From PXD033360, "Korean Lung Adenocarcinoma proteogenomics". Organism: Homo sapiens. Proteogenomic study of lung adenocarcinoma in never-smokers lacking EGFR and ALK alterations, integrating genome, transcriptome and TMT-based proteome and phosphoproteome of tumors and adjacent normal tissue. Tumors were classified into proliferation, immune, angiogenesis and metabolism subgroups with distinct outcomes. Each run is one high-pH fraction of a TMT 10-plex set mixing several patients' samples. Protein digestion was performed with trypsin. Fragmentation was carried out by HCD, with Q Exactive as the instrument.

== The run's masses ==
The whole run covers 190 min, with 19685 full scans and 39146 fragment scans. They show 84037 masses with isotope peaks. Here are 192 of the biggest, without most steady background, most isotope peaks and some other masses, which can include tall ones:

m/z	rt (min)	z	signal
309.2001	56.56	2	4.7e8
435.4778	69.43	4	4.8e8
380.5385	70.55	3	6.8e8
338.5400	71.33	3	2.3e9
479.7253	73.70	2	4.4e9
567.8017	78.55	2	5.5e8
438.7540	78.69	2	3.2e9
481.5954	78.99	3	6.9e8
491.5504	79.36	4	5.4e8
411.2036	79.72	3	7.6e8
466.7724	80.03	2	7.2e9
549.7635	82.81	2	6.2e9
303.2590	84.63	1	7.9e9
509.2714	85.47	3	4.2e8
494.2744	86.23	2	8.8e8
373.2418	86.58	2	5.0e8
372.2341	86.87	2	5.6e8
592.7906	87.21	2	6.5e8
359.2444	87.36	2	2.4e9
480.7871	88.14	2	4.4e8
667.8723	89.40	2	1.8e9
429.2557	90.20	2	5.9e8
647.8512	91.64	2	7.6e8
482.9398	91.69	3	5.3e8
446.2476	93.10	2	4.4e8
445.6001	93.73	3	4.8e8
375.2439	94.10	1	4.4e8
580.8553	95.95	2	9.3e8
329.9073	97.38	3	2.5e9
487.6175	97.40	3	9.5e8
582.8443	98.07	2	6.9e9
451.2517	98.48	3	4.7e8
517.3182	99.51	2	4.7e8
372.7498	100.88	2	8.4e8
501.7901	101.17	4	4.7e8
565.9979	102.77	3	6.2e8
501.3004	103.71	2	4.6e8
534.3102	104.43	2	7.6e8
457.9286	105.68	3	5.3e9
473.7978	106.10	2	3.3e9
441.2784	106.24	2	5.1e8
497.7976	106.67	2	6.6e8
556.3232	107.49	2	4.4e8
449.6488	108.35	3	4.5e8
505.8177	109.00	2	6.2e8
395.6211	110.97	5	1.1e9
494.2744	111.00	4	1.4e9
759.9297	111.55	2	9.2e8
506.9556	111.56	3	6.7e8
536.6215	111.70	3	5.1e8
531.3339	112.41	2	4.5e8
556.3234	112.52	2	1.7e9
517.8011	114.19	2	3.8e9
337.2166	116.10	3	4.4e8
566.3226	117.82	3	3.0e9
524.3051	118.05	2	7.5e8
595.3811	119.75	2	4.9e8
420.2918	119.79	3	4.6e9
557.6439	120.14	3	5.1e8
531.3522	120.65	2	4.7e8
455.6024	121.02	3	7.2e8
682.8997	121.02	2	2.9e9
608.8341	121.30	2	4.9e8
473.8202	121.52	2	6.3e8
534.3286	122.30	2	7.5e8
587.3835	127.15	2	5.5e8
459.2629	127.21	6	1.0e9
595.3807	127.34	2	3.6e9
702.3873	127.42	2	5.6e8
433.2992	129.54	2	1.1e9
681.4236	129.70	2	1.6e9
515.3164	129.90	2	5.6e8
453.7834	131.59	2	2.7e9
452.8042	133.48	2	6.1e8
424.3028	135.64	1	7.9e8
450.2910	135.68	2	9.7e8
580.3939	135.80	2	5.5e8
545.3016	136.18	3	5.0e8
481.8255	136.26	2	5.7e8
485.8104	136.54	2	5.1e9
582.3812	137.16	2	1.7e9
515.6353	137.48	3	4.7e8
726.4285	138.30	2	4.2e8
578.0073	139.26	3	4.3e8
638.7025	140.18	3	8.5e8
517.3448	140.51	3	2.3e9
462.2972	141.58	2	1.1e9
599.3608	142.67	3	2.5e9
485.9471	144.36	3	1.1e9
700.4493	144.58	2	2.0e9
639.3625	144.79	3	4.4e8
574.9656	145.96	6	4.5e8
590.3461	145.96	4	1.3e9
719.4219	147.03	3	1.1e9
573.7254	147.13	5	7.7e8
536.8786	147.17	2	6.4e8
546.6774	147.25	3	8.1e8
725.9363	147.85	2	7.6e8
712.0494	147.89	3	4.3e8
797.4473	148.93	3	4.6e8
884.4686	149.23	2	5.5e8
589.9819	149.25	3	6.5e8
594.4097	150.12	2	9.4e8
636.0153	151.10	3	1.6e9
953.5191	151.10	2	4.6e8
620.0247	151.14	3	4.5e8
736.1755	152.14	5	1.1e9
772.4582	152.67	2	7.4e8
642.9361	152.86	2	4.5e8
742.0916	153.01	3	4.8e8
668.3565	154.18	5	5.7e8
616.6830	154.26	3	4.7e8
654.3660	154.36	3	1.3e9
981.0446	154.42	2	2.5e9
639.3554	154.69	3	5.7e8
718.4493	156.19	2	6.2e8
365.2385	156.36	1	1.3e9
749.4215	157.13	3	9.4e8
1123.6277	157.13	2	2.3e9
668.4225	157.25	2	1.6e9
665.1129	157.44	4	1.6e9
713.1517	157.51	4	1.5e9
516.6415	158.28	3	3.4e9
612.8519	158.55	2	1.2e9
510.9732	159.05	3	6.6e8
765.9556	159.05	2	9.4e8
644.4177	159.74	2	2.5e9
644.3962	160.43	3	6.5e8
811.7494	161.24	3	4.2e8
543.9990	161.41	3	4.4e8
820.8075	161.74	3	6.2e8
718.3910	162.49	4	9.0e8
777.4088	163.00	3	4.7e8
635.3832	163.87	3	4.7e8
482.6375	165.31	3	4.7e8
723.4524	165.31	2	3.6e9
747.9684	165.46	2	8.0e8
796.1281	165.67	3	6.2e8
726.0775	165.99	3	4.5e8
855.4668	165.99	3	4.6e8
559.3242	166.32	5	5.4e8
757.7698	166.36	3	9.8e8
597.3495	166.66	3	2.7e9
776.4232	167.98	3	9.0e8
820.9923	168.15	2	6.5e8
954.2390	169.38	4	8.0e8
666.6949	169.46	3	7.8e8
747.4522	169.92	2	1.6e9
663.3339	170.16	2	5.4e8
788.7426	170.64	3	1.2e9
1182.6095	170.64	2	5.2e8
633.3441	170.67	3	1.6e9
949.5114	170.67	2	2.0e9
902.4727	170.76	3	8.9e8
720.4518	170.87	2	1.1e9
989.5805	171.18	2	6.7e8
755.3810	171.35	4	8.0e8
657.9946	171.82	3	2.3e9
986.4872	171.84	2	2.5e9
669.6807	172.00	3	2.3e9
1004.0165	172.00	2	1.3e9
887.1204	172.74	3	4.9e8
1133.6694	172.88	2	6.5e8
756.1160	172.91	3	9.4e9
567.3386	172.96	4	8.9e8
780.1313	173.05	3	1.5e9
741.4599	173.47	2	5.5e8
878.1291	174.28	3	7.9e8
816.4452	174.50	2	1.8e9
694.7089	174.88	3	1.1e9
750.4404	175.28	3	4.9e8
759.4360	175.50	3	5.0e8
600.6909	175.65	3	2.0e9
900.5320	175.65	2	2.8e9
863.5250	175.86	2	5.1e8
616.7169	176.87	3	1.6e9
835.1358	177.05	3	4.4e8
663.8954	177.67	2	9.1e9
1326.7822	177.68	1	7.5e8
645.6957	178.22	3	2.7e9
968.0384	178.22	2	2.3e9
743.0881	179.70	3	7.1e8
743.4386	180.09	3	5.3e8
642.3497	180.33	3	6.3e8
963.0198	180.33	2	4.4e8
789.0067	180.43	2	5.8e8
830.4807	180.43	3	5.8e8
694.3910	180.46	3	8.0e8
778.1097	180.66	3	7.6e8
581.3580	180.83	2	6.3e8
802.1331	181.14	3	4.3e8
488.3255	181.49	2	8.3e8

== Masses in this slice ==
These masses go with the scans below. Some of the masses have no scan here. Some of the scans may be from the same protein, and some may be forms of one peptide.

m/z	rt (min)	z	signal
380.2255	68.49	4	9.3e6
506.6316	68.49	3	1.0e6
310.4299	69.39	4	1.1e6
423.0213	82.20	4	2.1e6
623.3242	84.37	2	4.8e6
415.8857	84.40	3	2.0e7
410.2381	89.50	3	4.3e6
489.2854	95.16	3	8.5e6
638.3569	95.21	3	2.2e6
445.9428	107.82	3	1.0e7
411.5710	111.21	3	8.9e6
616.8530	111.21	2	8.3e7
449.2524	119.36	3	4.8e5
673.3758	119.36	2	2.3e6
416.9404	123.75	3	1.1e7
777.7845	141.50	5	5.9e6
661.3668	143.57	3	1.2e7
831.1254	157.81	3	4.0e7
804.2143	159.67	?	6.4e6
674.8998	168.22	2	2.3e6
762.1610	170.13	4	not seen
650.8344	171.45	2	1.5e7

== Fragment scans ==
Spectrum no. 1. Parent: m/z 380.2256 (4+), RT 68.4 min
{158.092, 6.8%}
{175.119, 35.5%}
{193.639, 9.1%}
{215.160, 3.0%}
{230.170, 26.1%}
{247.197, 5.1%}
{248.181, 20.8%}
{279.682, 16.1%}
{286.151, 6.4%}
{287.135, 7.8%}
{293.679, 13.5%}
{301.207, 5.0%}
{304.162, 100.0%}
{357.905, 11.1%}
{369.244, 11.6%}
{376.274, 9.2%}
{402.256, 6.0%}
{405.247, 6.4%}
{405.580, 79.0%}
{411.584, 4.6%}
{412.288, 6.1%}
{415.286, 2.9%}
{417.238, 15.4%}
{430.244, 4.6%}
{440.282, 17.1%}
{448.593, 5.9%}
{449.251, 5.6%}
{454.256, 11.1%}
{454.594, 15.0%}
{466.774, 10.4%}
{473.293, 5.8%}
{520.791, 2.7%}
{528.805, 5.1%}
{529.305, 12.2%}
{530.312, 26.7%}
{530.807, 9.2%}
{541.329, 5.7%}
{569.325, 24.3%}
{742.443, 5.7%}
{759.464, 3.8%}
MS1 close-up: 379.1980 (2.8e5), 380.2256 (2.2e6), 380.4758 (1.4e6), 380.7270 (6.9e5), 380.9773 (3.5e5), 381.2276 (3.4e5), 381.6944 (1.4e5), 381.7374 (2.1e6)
Matches: {"(+229.16)-RAEVGK(+229.16)DER": "confident, 99%"}
Ion assignments: 158.092: y1-NH3+, 175.119: y1+, 193.639: b1++, 230.170: cleaved tag, 286.151: y2-H2O+, 287.135: y2-NH3+, 293.679: b3++, 304.162: y2+, 405.580: b7+++, 415.286: internal GK(+229.16), 417.238: y5++, 440.282: b2-NH3+, 448.593: b8+++, 466.774: y6++, 473.293: internal K(+229.16)D, 530.312: internal GK(+229.16)D, 569.325: b3-NH3+, 742.443: b5+

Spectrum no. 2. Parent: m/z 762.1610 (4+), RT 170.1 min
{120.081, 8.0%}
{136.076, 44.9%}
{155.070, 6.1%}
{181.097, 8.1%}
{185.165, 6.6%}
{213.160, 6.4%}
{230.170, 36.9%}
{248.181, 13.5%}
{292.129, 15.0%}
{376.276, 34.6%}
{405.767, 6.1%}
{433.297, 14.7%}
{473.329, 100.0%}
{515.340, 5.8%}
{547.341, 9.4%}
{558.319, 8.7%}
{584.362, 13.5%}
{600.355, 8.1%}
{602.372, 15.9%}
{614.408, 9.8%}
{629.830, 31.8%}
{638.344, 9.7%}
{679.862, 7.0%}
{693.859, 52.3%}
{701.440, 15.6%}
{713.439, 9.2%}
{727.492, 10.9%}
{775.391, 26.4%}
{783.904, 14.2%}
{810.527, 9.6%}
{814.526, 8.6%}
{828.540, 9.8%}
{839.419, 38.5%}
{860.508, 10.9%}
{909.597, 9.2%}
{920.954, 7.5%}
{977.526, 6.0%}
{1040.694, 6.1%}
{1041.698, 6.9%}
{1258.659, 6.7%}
Matches: {"(+229.16)-LEQLFEM(+15.99)ADQYQYQVVLVEPK(+229.16) selected as M+1": "fairly confident, 90%"}
Ion assignments: 120.081: imm. F, 136.076: imm. Y, 185.165: internal VL-CO, 213.160: internal VL, 230.170: cleaved tag, 292.129: internal QY, 376.276: y1+, 473.329: y2+, 584.362: y3-H2O+, 600.355: b3+, 602.372: y3+, 701.440: y4+, 713.439: b4+, 814.526: y5+, 860.508: b5+, 1258.659: b9-CH4SO+

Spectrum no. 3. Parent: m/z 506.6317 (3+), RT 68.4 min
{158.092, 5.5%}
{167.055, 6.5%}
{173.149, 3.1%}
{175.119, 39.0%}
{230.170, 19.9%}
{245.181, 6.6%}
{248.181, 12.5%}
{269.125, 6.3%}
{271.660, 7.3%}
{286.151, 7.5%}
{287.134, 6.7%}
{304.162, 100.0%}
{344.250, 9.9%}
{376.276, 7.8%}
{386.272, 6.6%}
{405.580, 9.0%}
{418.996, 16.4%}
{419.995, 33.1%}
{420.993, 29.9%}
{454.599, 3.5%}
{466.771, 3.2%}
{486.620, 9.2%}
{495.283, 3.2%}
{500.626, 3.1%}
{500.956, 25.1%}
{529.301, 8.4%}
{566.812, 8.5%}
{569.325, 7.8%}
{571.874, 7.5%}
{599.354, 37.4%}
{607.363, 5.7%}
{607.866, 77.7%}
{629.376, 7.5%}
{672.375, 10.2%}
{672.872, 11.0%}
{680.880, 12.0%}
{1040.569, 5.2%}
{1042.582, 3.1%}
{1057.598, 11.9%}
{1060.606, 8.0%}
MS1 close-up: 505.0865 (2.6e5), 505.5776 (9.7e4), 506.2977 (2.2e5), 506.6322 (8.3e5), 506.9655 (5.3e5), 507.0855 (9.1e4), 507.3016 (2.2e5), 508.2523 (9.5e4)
Same neutral mass as scan 1, in a different charge state and at about the same time. The peaks in common include that scan's y1+, y2+ and y6++.
Matches: {"(+229.16)-RAEVGK(+229.16)DER": "fairly confident, 95%"}
Ion assignments: 158.092: y1-NH3+, 175.119: y1+, 230.170: cleaved tag, 286.151: y2-H2O+, 287.134: y2-NH3+, 304.162: y2+, 386.272: b1+, 466.771: y6++, 500.626: parent-H2O+++, 500.956: parent-NH3+++, 566.812: y8++, 569.325: b3-NH3+, 599.354: b7-NH3++, 607.866: b7++

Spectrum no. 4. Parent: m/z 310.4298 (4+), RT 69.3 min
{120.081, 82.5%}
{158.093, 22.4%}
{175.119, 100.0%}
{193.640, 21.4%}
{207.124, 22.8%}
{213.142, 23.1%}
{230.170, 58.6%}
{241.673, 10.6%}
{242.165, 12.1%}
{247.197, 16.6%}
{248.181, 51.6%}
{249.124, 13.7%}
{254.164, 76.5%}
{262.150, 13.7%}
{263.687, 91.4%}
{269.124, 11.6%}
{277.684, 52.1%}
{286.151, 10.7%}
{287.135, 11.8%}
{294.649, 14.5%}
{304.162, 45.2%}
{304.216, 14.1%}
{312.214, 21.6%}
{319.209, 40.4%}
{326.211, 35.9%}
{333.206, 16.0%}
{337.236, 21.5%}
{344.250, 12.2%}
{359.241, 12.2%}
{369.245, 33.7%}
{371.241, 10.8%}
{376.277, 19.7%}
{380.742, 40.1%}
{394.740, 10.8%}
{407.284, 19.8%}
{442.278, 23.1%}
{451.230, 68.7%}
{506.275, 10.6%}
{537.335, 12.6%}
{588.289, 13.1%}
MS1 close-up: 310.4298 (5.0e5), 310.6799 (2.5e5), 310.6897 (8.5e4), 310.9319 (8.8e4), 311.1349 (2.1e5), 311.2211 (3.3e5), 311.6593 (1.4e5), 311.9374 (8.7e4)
Matches: {"(+229.16)-RPAPHFER": "confident, 99%"}
Ion assignments: 120.081: imm. F, 158.093: y1-NH3+, 175.119: y1+, 193.640: b1++, 230.170: cleaved tag, 242.165: b2++, 277.684: b3++, 286.151: y2-H2O+, 287.135: y2-NH3+, 294.649: y4++, 304.162: y2+, 326.211: b4++, 394.740: b5++, 451.230: y3+, 537.335: b3-NH3+, 588.289: y4+

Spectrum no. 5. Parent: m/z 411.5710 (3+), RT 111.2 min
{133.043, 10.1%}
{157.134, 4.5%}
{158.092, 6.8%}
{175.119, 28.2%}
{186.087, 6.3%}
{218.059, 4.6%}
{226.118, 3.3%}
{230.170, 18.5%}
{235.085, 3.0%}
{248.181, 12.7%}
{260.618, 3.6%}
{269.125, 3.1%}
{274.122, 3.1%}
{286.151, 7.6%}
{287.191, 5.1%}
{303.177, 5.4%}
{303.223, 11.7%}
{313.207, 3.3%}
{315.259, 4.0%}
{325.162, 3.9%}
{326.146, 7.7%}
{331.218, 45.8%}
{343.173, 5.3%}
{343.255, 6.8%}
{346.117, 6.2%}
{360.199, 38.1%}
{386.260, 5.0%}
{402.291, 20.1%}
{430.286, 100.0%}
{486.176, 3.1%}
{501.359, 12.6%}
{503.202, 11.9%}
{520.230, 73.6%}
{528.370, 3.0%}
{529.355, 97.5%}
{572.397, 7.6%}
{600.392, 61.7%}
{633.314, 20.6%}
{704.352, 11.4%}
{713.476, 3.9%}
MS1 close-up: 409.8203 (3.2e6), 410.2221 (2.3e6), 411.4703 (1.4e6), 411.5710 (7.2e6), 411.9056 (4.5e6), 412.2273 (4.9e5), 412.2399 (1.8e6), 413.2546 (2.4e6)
Matches: {"(+229.16)-TVVALC(+57.02)GQR": "confident, 99%"}
Ion assignments: 133.043: imm. C(cam), 158.092: y1-NH3+, 175.119: y1+, 186.087: internal GQ, 218.059: internal C(+57.02)G, 230.170: cleaved tag, 260.618: y4++, 274.122: internal LC(+57.02), 286.151: y2-NH3+, 303.177: y2+, 303.223: a1+, 331.218: b1+, 343.173: y3-NH3+, 346.117: internal C(+57.02)GQ, 360.199: y3+, 402.291: a2+, 430.286: b2+, 501.359: a3+, 503.202: y4-NH3+, 520.230: y4+, 529.355: b3+, 572.397: a4+, 600.392: b4+, 633.314: y5+, 704.352: y6+, 713.476: b5+

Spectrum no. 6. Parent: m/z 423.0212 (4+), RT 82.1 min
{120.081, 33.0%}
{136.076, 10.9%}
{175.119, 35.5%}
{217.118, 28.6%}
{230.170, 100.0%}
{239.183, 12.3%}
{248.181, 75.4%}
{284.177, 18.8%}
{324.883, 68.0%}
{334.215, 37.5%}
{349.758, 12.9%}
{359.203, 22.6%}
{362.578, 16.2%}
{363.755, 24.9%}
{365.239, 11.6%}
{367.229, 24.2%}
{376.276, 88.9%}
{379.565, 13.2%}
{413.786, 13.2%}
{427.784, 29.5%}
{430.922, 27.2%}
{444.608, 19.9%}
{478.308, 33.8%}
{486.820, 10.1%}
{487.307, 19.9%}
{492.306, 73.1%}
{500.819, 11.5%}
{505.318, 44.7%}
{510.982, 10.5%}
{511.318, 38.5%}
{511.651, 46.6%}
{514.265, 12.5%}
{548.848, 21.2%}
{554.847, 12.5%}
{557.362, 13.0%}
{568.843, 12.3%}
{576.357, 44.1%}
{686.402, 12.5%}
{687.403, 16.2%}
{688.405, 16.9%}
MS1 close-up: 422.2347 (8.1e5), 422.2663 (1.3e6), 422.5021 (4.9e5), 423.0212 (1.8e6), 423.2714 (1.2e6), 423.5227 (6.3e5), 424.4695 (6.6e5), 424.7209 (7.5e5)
Matches: {"(+229.16)-RK(+229.16)QELAEK(+229.16)": "confident, 98%"}
Ion assignments: 230.170: cleaved tag, 334.215: b4+++, 363.755: b2-NH3++, 376.276: y1+, 427.784: b3-NH3++, 487.307: y2-H2O+, 492.306: b4-NH3++, 500.819: b4++, 505.318: y2+, 548.848: b5-NH3++, 557.362: b5++, 576.357: y3+

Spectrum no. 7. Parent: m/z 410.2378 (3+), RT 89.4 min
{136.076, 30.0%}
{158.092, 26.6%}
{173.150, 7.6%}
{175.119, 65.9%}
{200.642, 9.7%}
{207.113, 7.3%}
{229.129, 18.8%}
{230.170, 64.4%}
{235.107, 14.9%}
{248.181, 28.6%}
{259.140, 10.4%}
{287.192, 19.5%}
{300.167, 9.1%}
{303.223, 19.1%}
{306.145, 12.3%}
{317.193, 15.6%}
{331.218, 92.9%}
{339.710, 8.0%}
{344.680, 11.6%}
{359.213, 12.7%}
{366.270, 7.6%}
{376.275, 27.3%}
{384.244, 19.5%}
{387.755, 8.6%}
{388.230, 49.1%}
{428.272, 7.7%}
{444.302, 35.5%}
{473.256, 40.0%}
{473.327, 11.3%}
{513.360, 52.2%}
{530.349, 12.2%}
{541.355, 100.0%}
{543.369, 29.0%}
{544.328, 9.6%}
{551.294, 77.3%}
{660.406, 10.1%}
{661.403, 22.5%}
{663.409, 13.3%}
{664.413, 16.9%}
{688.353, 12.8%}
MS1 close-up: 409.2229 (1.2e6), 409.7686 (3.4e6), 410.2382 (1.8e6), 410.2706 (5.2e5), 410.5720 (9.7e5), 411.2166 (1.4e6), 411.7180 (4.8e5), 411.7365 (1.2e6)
Matches: {"(+229.16)-TPLHYAAAR": "confident, 99%"}
Ion assignments: 136.076: imm. Y, 158.092: y1-NH3+, 175.119: y1+, 207.113: internal YA-CO, 229.129: y2-NH3+, 230.170: cleaved tag, 235.107: internal YA, 300.167: y3-NH3+, 303.223: a1+, 306.145: internal YAA, 317.193: y3+, 331.218: b1+, 339.710: b4++, 344.680: y6++, 388.230: y4+, 428.272: b2+, 513.360: a3+, 541.355: b3+, 551.294: y5+, 660.406: b4-H2O+, 688.353: y6+

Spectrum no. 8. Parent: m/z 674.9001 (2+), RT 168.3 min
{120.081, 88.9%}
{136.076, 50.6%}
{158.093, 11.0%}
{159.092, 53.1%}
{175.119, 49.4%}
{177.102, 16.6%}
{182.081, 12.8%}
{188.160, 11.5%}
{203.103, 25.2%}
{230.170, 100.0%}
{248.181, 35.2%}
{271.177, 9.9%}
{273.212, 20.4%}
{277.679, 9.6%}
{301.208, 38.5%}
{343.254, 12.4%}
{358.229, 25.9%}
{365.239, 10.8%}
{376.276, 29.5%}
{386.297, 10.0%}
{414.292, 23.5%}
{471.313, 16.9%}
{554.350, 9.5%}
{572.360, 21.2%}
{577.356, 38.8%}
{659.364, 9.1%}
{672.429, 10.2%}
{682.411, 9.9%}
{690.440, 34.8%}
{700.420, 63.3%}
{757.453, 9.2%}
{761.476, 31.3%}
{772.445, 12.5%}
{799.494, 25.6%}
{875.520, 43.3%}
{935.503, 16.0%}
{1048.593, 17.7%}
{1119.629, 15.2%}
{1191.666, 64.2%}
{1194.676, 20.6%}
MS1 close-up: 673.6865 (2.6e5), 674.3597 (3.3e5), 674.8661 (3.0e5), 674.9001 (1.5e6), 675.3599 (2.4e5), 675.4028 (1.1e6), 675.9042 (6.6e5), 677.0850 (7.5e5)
Matches: {"(+229.16)-ALYLANWIR": "confident, 99%"}
Ion assignments: 136.076: imm. Y, 158.093: y1-NH3+, 159.092: imm. W, 175.119: y1+, 230.170: cleaved tag, 271.177: y2-NH3+, 273.212: a1+, 301.208: b1+, 386.297: a2+, 414.292: b2+, 577.356: b3+, 659.364: y5+, 672.429: b4-H2O+, 690.440: b4+, 761.476: b5+, 772.445: y6+, 875.520: b6+, 935.503: y7+, 1048.593: y8+

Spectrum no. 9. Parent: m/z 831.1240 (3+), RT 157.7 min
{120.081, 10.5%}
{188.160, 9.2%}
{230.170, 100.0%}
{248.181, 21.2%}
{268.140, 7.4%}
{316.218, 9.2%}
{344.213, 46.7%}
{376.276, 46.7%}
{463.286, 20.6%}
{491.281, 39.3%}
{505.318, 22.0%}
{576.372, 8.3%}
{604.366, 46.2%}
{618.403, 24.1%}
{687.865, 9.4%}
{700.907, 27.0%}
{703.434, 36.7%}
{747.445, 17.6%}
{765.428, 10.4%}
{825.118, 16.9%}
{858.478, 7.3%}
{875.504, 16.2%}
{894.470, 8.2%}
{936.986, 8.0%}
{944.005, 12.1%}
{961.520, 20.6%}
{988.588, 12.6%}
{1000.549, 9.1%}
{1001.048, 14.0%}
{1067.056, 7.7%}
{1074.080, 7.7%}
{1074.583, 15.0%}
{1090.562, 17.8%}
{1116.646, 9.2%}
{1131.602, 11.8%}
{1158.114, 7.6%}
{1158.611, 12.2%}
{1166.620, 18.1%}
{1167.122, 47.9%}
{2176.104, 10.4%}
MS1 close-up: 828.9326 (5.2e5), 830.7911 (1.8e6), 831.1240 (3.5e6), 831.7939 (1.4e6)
Matches: {"(+229.16)-NFLVEEEQRQLQELEK(+229.16) selected as M+1": "confident, 99%"}
Ion assignments: 120.081: imm. F, 230.170: cleaved tag, 316.218: a1+, 344.213: b1+, 376.276: y1+, 463.286: a2+, 491.281: b2+, 505.318: y2+, 576.372: a3+, 604.366: b3+, 618.403: y3+, 687.865: b9++, 700.907: y9++, 703.434: b4+, 747.445: y4+, 765.428: y10++, 825.118: parent-NH3+++, 858.478: y5-NH3+, 875.504: y5+, 894.470: y12++, 936.986: b13++, 944.005: y13++, 961.520: b6+, 988.588: y6+, 1000.549: y14++, 1001.048: y14++ iso1, 1074.080: y15++, 1074.583: y15++ iso1, 1090.562: b7+, 1116.646: y7+

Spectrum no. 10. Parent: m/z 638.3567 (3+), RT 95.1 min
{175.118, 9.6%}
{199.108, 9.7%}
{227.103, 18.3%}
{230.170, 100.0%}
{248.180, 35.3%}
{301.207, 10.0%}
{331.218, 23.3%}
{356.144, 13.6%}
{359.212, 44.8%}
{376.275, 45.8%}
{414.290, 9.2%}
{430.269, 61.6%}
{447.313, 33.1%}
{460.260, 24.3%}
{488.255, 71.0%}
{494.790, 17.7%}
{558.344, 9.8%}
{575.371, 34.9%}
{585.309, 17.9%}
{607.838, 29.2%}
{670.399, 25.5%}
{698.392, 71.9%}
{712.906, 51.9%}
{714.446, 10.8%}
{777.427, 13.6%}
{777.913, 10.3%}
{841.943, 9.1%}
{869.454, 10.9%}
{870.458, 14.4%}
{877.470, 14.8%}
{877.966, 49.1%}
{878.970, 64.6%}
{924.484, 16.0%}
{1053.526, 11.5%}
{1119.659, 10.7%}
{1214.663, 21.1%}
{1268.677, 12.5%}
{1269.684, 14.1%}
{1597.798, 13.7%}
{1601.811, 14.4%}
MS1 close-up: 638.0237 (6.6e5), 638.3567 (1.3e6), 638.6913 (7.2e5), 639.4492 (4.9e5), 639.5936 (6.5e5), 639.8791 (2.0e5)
Matches: {"(+229.16)-EEPLPEEQRQAK(+229.16) selected as M+1": "confident, 99%"}
Ion assignments: 199.108: internal EP-CO, 227.103: internal EP, 230.170: cleaved tag, 331.218: a1+, 356.144: internal PEE, 359.212: b1+, 376.275: y1+, 430.269: y5++, 447.313: y2+, 460.260: a2+, 488.255: b2+, 494.790: y6++, 558.344: y3-NH3+, 575.371: y3+, 585.309: b3+, 607.838: y8++, 670.399: a4+, 698.392: b4+, 712.906: y10++, 714.446: y4-NH3+, 777.427: y11++, 924.484: b6+, 1053.526: b7+, 1214.663: y8+

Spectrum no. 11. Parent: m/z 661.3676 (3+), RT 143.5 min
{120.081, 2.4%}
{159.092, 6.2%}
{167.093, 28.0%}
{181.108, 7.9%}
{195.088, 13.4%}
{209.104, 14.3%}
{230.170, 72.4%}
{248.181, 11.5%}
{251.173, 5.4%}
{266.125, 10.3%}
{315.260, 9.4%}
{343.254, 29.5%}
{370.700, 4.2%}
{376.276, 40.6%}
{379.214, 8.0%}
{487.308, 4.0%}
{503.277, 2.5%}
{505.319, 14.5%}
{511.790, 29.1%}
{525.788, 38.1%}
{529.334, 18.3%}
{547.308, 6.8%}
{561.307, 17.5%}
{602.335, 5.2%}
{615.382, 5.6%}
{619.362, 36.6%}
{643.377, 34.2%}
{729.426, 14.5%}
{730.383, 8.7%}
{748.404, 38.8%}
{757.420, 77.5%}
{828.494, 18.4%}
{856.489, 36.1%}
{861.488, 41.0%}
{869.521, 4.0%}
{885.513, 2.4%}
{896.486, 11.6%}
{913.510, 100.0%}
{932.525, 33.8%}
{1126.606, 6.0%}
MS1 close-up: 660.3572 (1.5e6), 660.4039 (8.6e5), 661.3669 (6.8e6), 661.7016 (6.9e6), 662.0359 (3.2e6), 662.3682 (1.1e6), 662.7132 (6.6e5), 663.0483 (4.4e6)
Matches: {"(+229.16)-LWNNVGHALENEK(+229.16)": "confident, 99%"}
Ion assignments: 159.092: imm. W, 167.093: internal GH-CO, 181.108: internal HA-CO, 195.088: internal GH, 209.104: internal HA, 230.170: cleaved tag, 266.125: internal GHA, 315.260: a1+, 343.254: b1+, 376.276: y1+, 487.308: y2-H2O+, 505.319: y2+, 525.788: b7++, 529.334: b2+, 561.307: b8++, 602.335: y3-NH3+, 615.382: a3+, 619.362: y3+, 643.377: b3+, 729.426: a4+, 748.404: y4+, 757.420: b4+, 828.494: a5+, 856.489: b5+, 861.488: y5+, 885.513: a6+, 896.486: b6-NH3+, 913.510: b6+, 932.525: y6+, 1126.606: y8+

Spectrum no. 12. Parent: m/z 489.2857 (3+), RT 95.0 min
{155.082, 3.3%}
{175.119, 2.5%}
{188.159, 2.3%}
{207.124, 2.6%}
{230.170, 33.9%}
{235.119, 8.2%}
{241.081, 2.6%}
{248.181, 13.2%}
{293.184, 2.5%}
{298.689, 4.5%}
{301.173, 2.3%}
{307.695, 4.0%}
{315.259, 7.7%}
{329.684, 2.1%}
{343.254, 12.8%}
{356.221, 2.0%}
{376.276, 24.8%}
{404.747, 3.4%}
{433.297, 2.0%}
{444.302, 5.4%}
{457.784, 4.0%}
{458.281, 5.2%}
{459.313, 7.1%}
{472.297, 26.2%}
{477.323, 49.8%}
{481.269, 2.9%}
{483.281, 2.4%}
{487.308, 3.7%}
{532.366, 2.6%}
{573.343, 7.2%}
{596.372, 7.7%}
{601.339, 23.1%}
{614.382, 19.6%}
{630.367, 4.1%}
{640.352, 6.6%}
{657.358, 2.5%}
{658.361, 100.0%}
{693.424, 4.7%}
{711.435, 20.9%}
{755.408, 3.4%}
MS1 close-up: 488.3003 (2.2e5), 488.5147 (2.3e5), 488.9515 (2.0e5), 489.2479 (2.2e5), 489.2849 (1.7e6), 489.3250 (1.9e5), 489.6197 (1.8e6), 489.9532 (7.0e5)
Matches: {"(+229.16)-LEEGPPHTK(+229.16)": "confident, 99%"}
Ion assignments: 155.082: internal GP, 207.124: internal PH-CO, 230.170: cleaved tag, 235.119: internal PH, 298.689: y3-H2O++, 307.695: y3++, 315.259: a1+, 343.254: b1+, 356.221: y4++, 376.276: y1+, 404.747: y5++, 444.302: a2+, 459.313: y2-H2O+, 472.297: b2+, 477.323: y2+, 483.281: parent-H2O+++, 573.343: a3+, 596.372: y3-H2O+, 601.339: b3+, 614.382: y3+, 630.367: a4+, 640.352: b4-H2O+, 658.361: b4+, 693.424: y4-H2O+, 711.435: y4+, 755.408: b5+

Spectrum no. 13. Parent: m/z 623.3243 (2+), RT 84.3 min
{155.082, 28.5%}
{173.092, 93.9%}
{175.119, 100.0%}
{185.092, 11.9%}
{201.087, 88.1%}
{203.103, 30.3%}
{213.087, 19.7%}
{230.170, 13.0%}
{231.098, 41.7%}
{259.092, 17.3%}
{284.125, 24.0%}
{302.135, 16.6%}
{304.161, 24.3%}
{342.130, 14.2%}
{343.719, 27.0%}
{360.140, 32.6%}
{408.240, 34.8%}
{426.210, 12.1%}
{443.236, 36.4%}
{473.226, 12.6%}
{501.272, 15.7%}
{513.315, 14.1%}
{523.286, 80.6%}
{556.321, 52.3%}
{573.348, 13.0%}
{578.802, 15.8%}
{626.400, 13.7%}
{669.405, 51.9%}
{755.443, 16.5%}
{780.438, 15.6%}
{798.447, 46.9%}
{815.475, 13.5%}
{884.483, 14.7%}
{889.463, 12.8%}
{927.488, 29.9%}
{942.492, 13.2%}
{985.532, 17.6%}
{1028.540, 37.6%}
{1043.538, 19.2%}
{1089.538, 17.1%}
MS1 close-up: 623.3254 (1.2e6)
Matches: {"AETEELIRER": "confident, 99%"}
Ion assignments: 173.092: a2+, 175.119: y1+, 201.087: b2+, 203.103: internal ET-CO, 213.087: internal ET-H2O, 231.098: internal ET, 259.092: internal EE, 284.125: b3-H2O+, 302.135: b3+, 304.161: y2+, 342.130: internal ETE-H2O, 343.719: y5++, 360.140: internal ETE, 408.240: y6++, 443.236: y3-NH3+, 473.226: internal TEEL, 523.286: y8++, 556.321: y4-NH3+, 573.348: y4+, 578.802: y9-H2O++, 669.405: y5-NH3+, 798.447: y6-NH3+, 815.475: y6+, 927.488: y7-NH3+, 942.492: b8+, 1028.540: y8-NH3+

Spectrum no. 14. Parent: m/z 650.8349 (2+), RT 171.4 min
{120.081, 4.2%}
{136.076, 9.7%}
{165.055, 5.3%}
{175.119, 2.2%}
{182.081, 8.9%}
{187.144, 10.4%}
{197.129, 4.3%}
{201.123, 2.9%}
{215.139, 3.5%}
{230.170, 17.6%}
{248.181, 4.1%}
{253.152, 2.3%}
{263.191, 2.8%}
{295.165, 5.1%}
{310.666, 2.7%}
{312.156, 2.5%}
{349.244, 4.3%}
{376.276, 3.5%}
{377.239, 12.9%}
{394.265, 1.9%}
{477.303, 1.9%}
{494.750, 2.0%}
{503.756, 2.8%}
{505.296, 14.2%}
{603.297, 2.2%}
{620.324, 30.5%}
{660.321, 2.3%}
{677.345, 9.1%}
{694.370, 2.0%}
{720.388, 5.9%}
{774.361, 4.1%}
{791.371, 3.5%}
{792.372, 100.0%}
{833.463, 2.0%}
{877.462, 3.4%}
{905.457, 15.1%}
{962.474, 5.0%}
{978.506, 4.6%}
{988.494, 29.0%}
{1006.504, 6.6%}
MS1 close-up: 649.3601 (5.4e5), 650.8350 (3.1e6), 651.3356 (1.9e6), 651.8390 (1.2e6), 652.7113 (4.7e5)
Matches: {"(+229.16)-FQDGDLTLY": "confident, 99%"}
Ion assignments: 120.081: imm. F, 136.076: imm. Y, 182.081: y1+, 187.144: internal LT-CO, 197.129: internal LT-H2O, 215.139: internal LT, 230.170: cleaved tag, 295.165: y2+, 349.244: a1+, 377.239: b1+, 477.303: a2+, 505.296: b2+, 603.297: b3-NH3+, 620.324: b3+, 660.321: b4-NH3+, 677.345: b4+, 774.361: b5-H2O+, 792.372: b5+, 877.462: a6+, 905.457: b6+, 978.506: a7+, 988.494: b7-H2O+, 1006.504: b7+

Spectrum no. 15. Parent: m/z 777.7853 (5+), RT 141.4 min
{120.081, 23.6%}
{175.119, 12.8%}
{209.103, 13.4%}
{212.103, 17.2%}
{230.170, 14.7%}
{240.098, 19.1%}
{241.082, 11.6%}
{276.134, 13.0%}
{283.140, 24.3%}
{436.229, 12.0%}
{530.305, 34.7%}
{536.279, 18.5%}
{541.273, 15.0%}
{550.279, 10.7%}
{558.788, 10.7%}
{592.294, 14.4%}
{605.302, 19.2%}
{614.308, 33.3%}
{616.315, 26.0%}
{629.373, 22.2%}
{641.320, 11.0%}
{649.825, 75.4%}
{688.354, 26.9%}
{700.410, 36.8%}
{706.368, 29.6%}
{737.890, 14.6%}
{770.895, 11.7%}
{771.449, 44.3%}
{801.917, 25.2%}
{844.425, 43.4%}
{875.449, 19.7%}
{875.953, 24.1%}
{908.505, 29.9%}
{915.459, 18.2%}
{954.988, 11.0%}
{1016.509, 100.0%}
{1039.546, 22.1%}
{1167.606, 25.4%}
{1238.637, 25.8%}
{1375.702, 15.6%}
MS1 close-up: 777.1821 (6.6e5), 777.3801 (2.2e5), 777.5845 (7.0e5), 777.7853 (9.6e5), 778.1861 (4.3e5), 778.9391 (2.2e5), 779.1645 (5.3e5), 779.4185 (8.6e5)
Matches: {"(+229.16)-QEELDAM(+15.99)TQALQEQDSAFGAVHAQMHAAVGQLGR selected as M+2": "fairly confident, 85%"}
Ion assignments: 120.081: imm. F, 175.119: y1+, 209.103: internal HA, 230.170: cleaved tag, 276.134: internal AFG, 436.229: internal VHAQ, 530.305: y5+, 616.315: b3+, 629.373: y6+, 688.354: y13++, 700.410: y7+, 737.890: y14++, 771.449: y8+, 801.917: y16++, 844.425: b5+, 875.449: y17++, 875.953: y17++ iso1, 908.505: y9+, 915.459: b6+, 1039.546: y10+, 1167.606: y11+, 1238.637: y12+, 1375.702: y13+

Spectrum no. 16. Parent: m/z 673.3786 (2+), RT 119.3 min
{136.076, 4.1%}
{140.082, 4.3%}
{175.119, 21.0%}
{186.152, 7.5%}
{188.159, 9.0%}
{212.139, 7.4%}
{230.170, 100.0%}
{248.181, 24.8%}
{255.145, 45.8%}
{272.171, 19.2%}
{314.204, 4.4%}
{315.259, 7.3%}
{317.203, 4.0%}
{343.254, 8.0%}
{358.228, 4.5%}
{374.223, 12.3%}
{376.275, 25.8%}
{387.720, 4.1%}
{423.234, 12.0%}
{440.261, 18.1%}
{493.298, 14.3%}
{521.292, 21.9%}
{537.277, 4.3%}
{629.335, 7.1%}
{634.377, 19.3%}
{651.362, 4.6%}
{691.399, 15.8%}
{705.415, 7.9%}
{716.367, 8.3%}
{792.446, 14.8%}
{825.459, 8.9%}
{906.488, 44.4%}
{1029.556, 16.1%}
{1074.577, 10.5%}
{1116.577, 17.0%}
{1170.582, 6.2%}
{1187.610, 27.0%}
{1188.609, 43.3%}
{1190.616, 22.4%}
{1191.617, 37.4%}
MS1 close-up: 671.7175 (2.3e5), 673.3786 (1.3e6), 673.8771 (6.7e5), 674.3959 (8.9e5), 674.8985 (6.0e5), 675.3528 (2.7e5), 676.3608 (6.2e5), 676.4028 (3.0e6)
Matches: {"(+229.16)-SGFLGTNPAPR": "fairly confident, 90%"}
Ion assignments: 175.119: y1+, 230.170: cleaved tag, 255.145: y2-NH3+, 272.171: y2+, 317.203: b1+, 374.223: b2+, 423.234: y4-NH3+, 440.261: y4+, 493.298: a3+, 521.292: b3+, 537.277: y5-NH3+, 634.377: b4+, 691.399: b5+, 792.446: b6+, 825.459: y8+, 906.488: b7+, 1029.556: y10+, 1074.577: b9+

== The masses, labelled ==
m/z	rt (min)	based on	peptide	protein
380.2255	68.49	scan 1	(+229.16)-RAEVGK(+229.16)DER	EPB41L2
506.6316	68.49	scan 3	(+229.16)-RAEVGK(+229.16)DER	EPB41L2
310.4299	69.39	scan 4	(+229.16)-RPAPHFER	EPB41L2 (or a close relative)
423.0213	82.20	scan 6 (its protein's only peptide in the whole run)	(+229.16)-RK(+229.16)QELAEK(+229.16)	TRIM21 (rests on one peptide)
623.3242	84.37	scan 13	AETEELIRER	PML
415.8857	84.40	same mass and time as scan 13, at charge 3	AETEELIRER	PML
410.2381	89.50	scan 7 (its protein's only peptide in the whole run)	(+229.16)-TPLHYAAAR	ANKRD44 (rests on one peptide)
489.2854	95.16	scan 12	(+229.16)-LEEGPPHTK(+229.16)	SLC12A6 (or a close relative)
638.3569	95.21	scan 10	(+229.16)-EEPLPEEQRQAK(+229.16) selected as M+1	EPB41L2
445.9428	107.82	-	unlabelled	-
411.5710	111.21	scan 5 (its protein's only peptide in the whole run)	(+229.16)-TVVALC(+57.02)GQR	CD151 (rests on one peptide)
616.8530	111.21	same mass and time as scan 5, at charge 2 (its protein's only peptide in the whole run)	(+229.16)-TVVALC(+57.02)GQR	CD151 (rests on one peptide)
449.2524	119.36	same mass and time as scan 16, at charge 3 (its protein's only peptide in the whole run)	(+229.16)-SGFLGTNPAPR	DERPC (rests on one peptide)
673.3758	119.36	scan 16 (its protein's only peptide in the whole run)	(+229.16)-SGFLGTNPAPR	DERPC (rests on one peptide)
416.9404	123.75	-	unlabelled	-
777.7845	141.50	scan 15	(+229.16)-QEELDAM(+15.99)TQALQEQDSAFGAVHAQMHAAVGQLGR selected as M+2	PML
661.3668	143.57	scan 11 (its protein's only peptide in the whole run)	(+229.16)-LWNNVGHALENEK(+229.16)	TMTC3 (rests on one peptide)
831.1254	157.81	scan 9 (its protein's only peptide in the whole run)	(+229.16)-NFLVEEEQRQLQELEK(+229.16) selected as M+1	TRIM21 (rests on one peptide)
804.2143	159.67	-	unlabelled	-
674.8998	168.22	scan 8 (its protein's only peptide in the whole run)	(+229.16)-ALYLANWIR	KDELR3 (rests on one peptide)
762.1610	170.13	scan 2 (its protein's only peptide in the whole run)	(+229.16)-LEQLFEM(+15.99)ADQYQYQVVLVEPK(+229.16) selected as M+1	CNP (rests on one peptide)
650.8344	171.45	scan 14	(+229.16)-FQDGDLTLY	GSTP1

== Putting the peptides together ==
- Scans 1, 3, 4 and 10: 3 peptides of Band 4.1-like protein 2 (EPB41L2, O43491). These scans cover residues 115-126, 534-541 and 695-703 of its 1005 residues. 1 of the peptides could also come from a close relative.
- Scans 6 and 9: 2 peptides of E3 ubiquitin-protein ligase TRIM21 (TRIM21, P19474). These scans cover residues 148-155 and 187-202 of its 475 residues.
- Scans 13 and 15: 2 peptides of Protein PML (PML, P29590). These scans cover residues 237-270 and 273-282 of its 882 residues.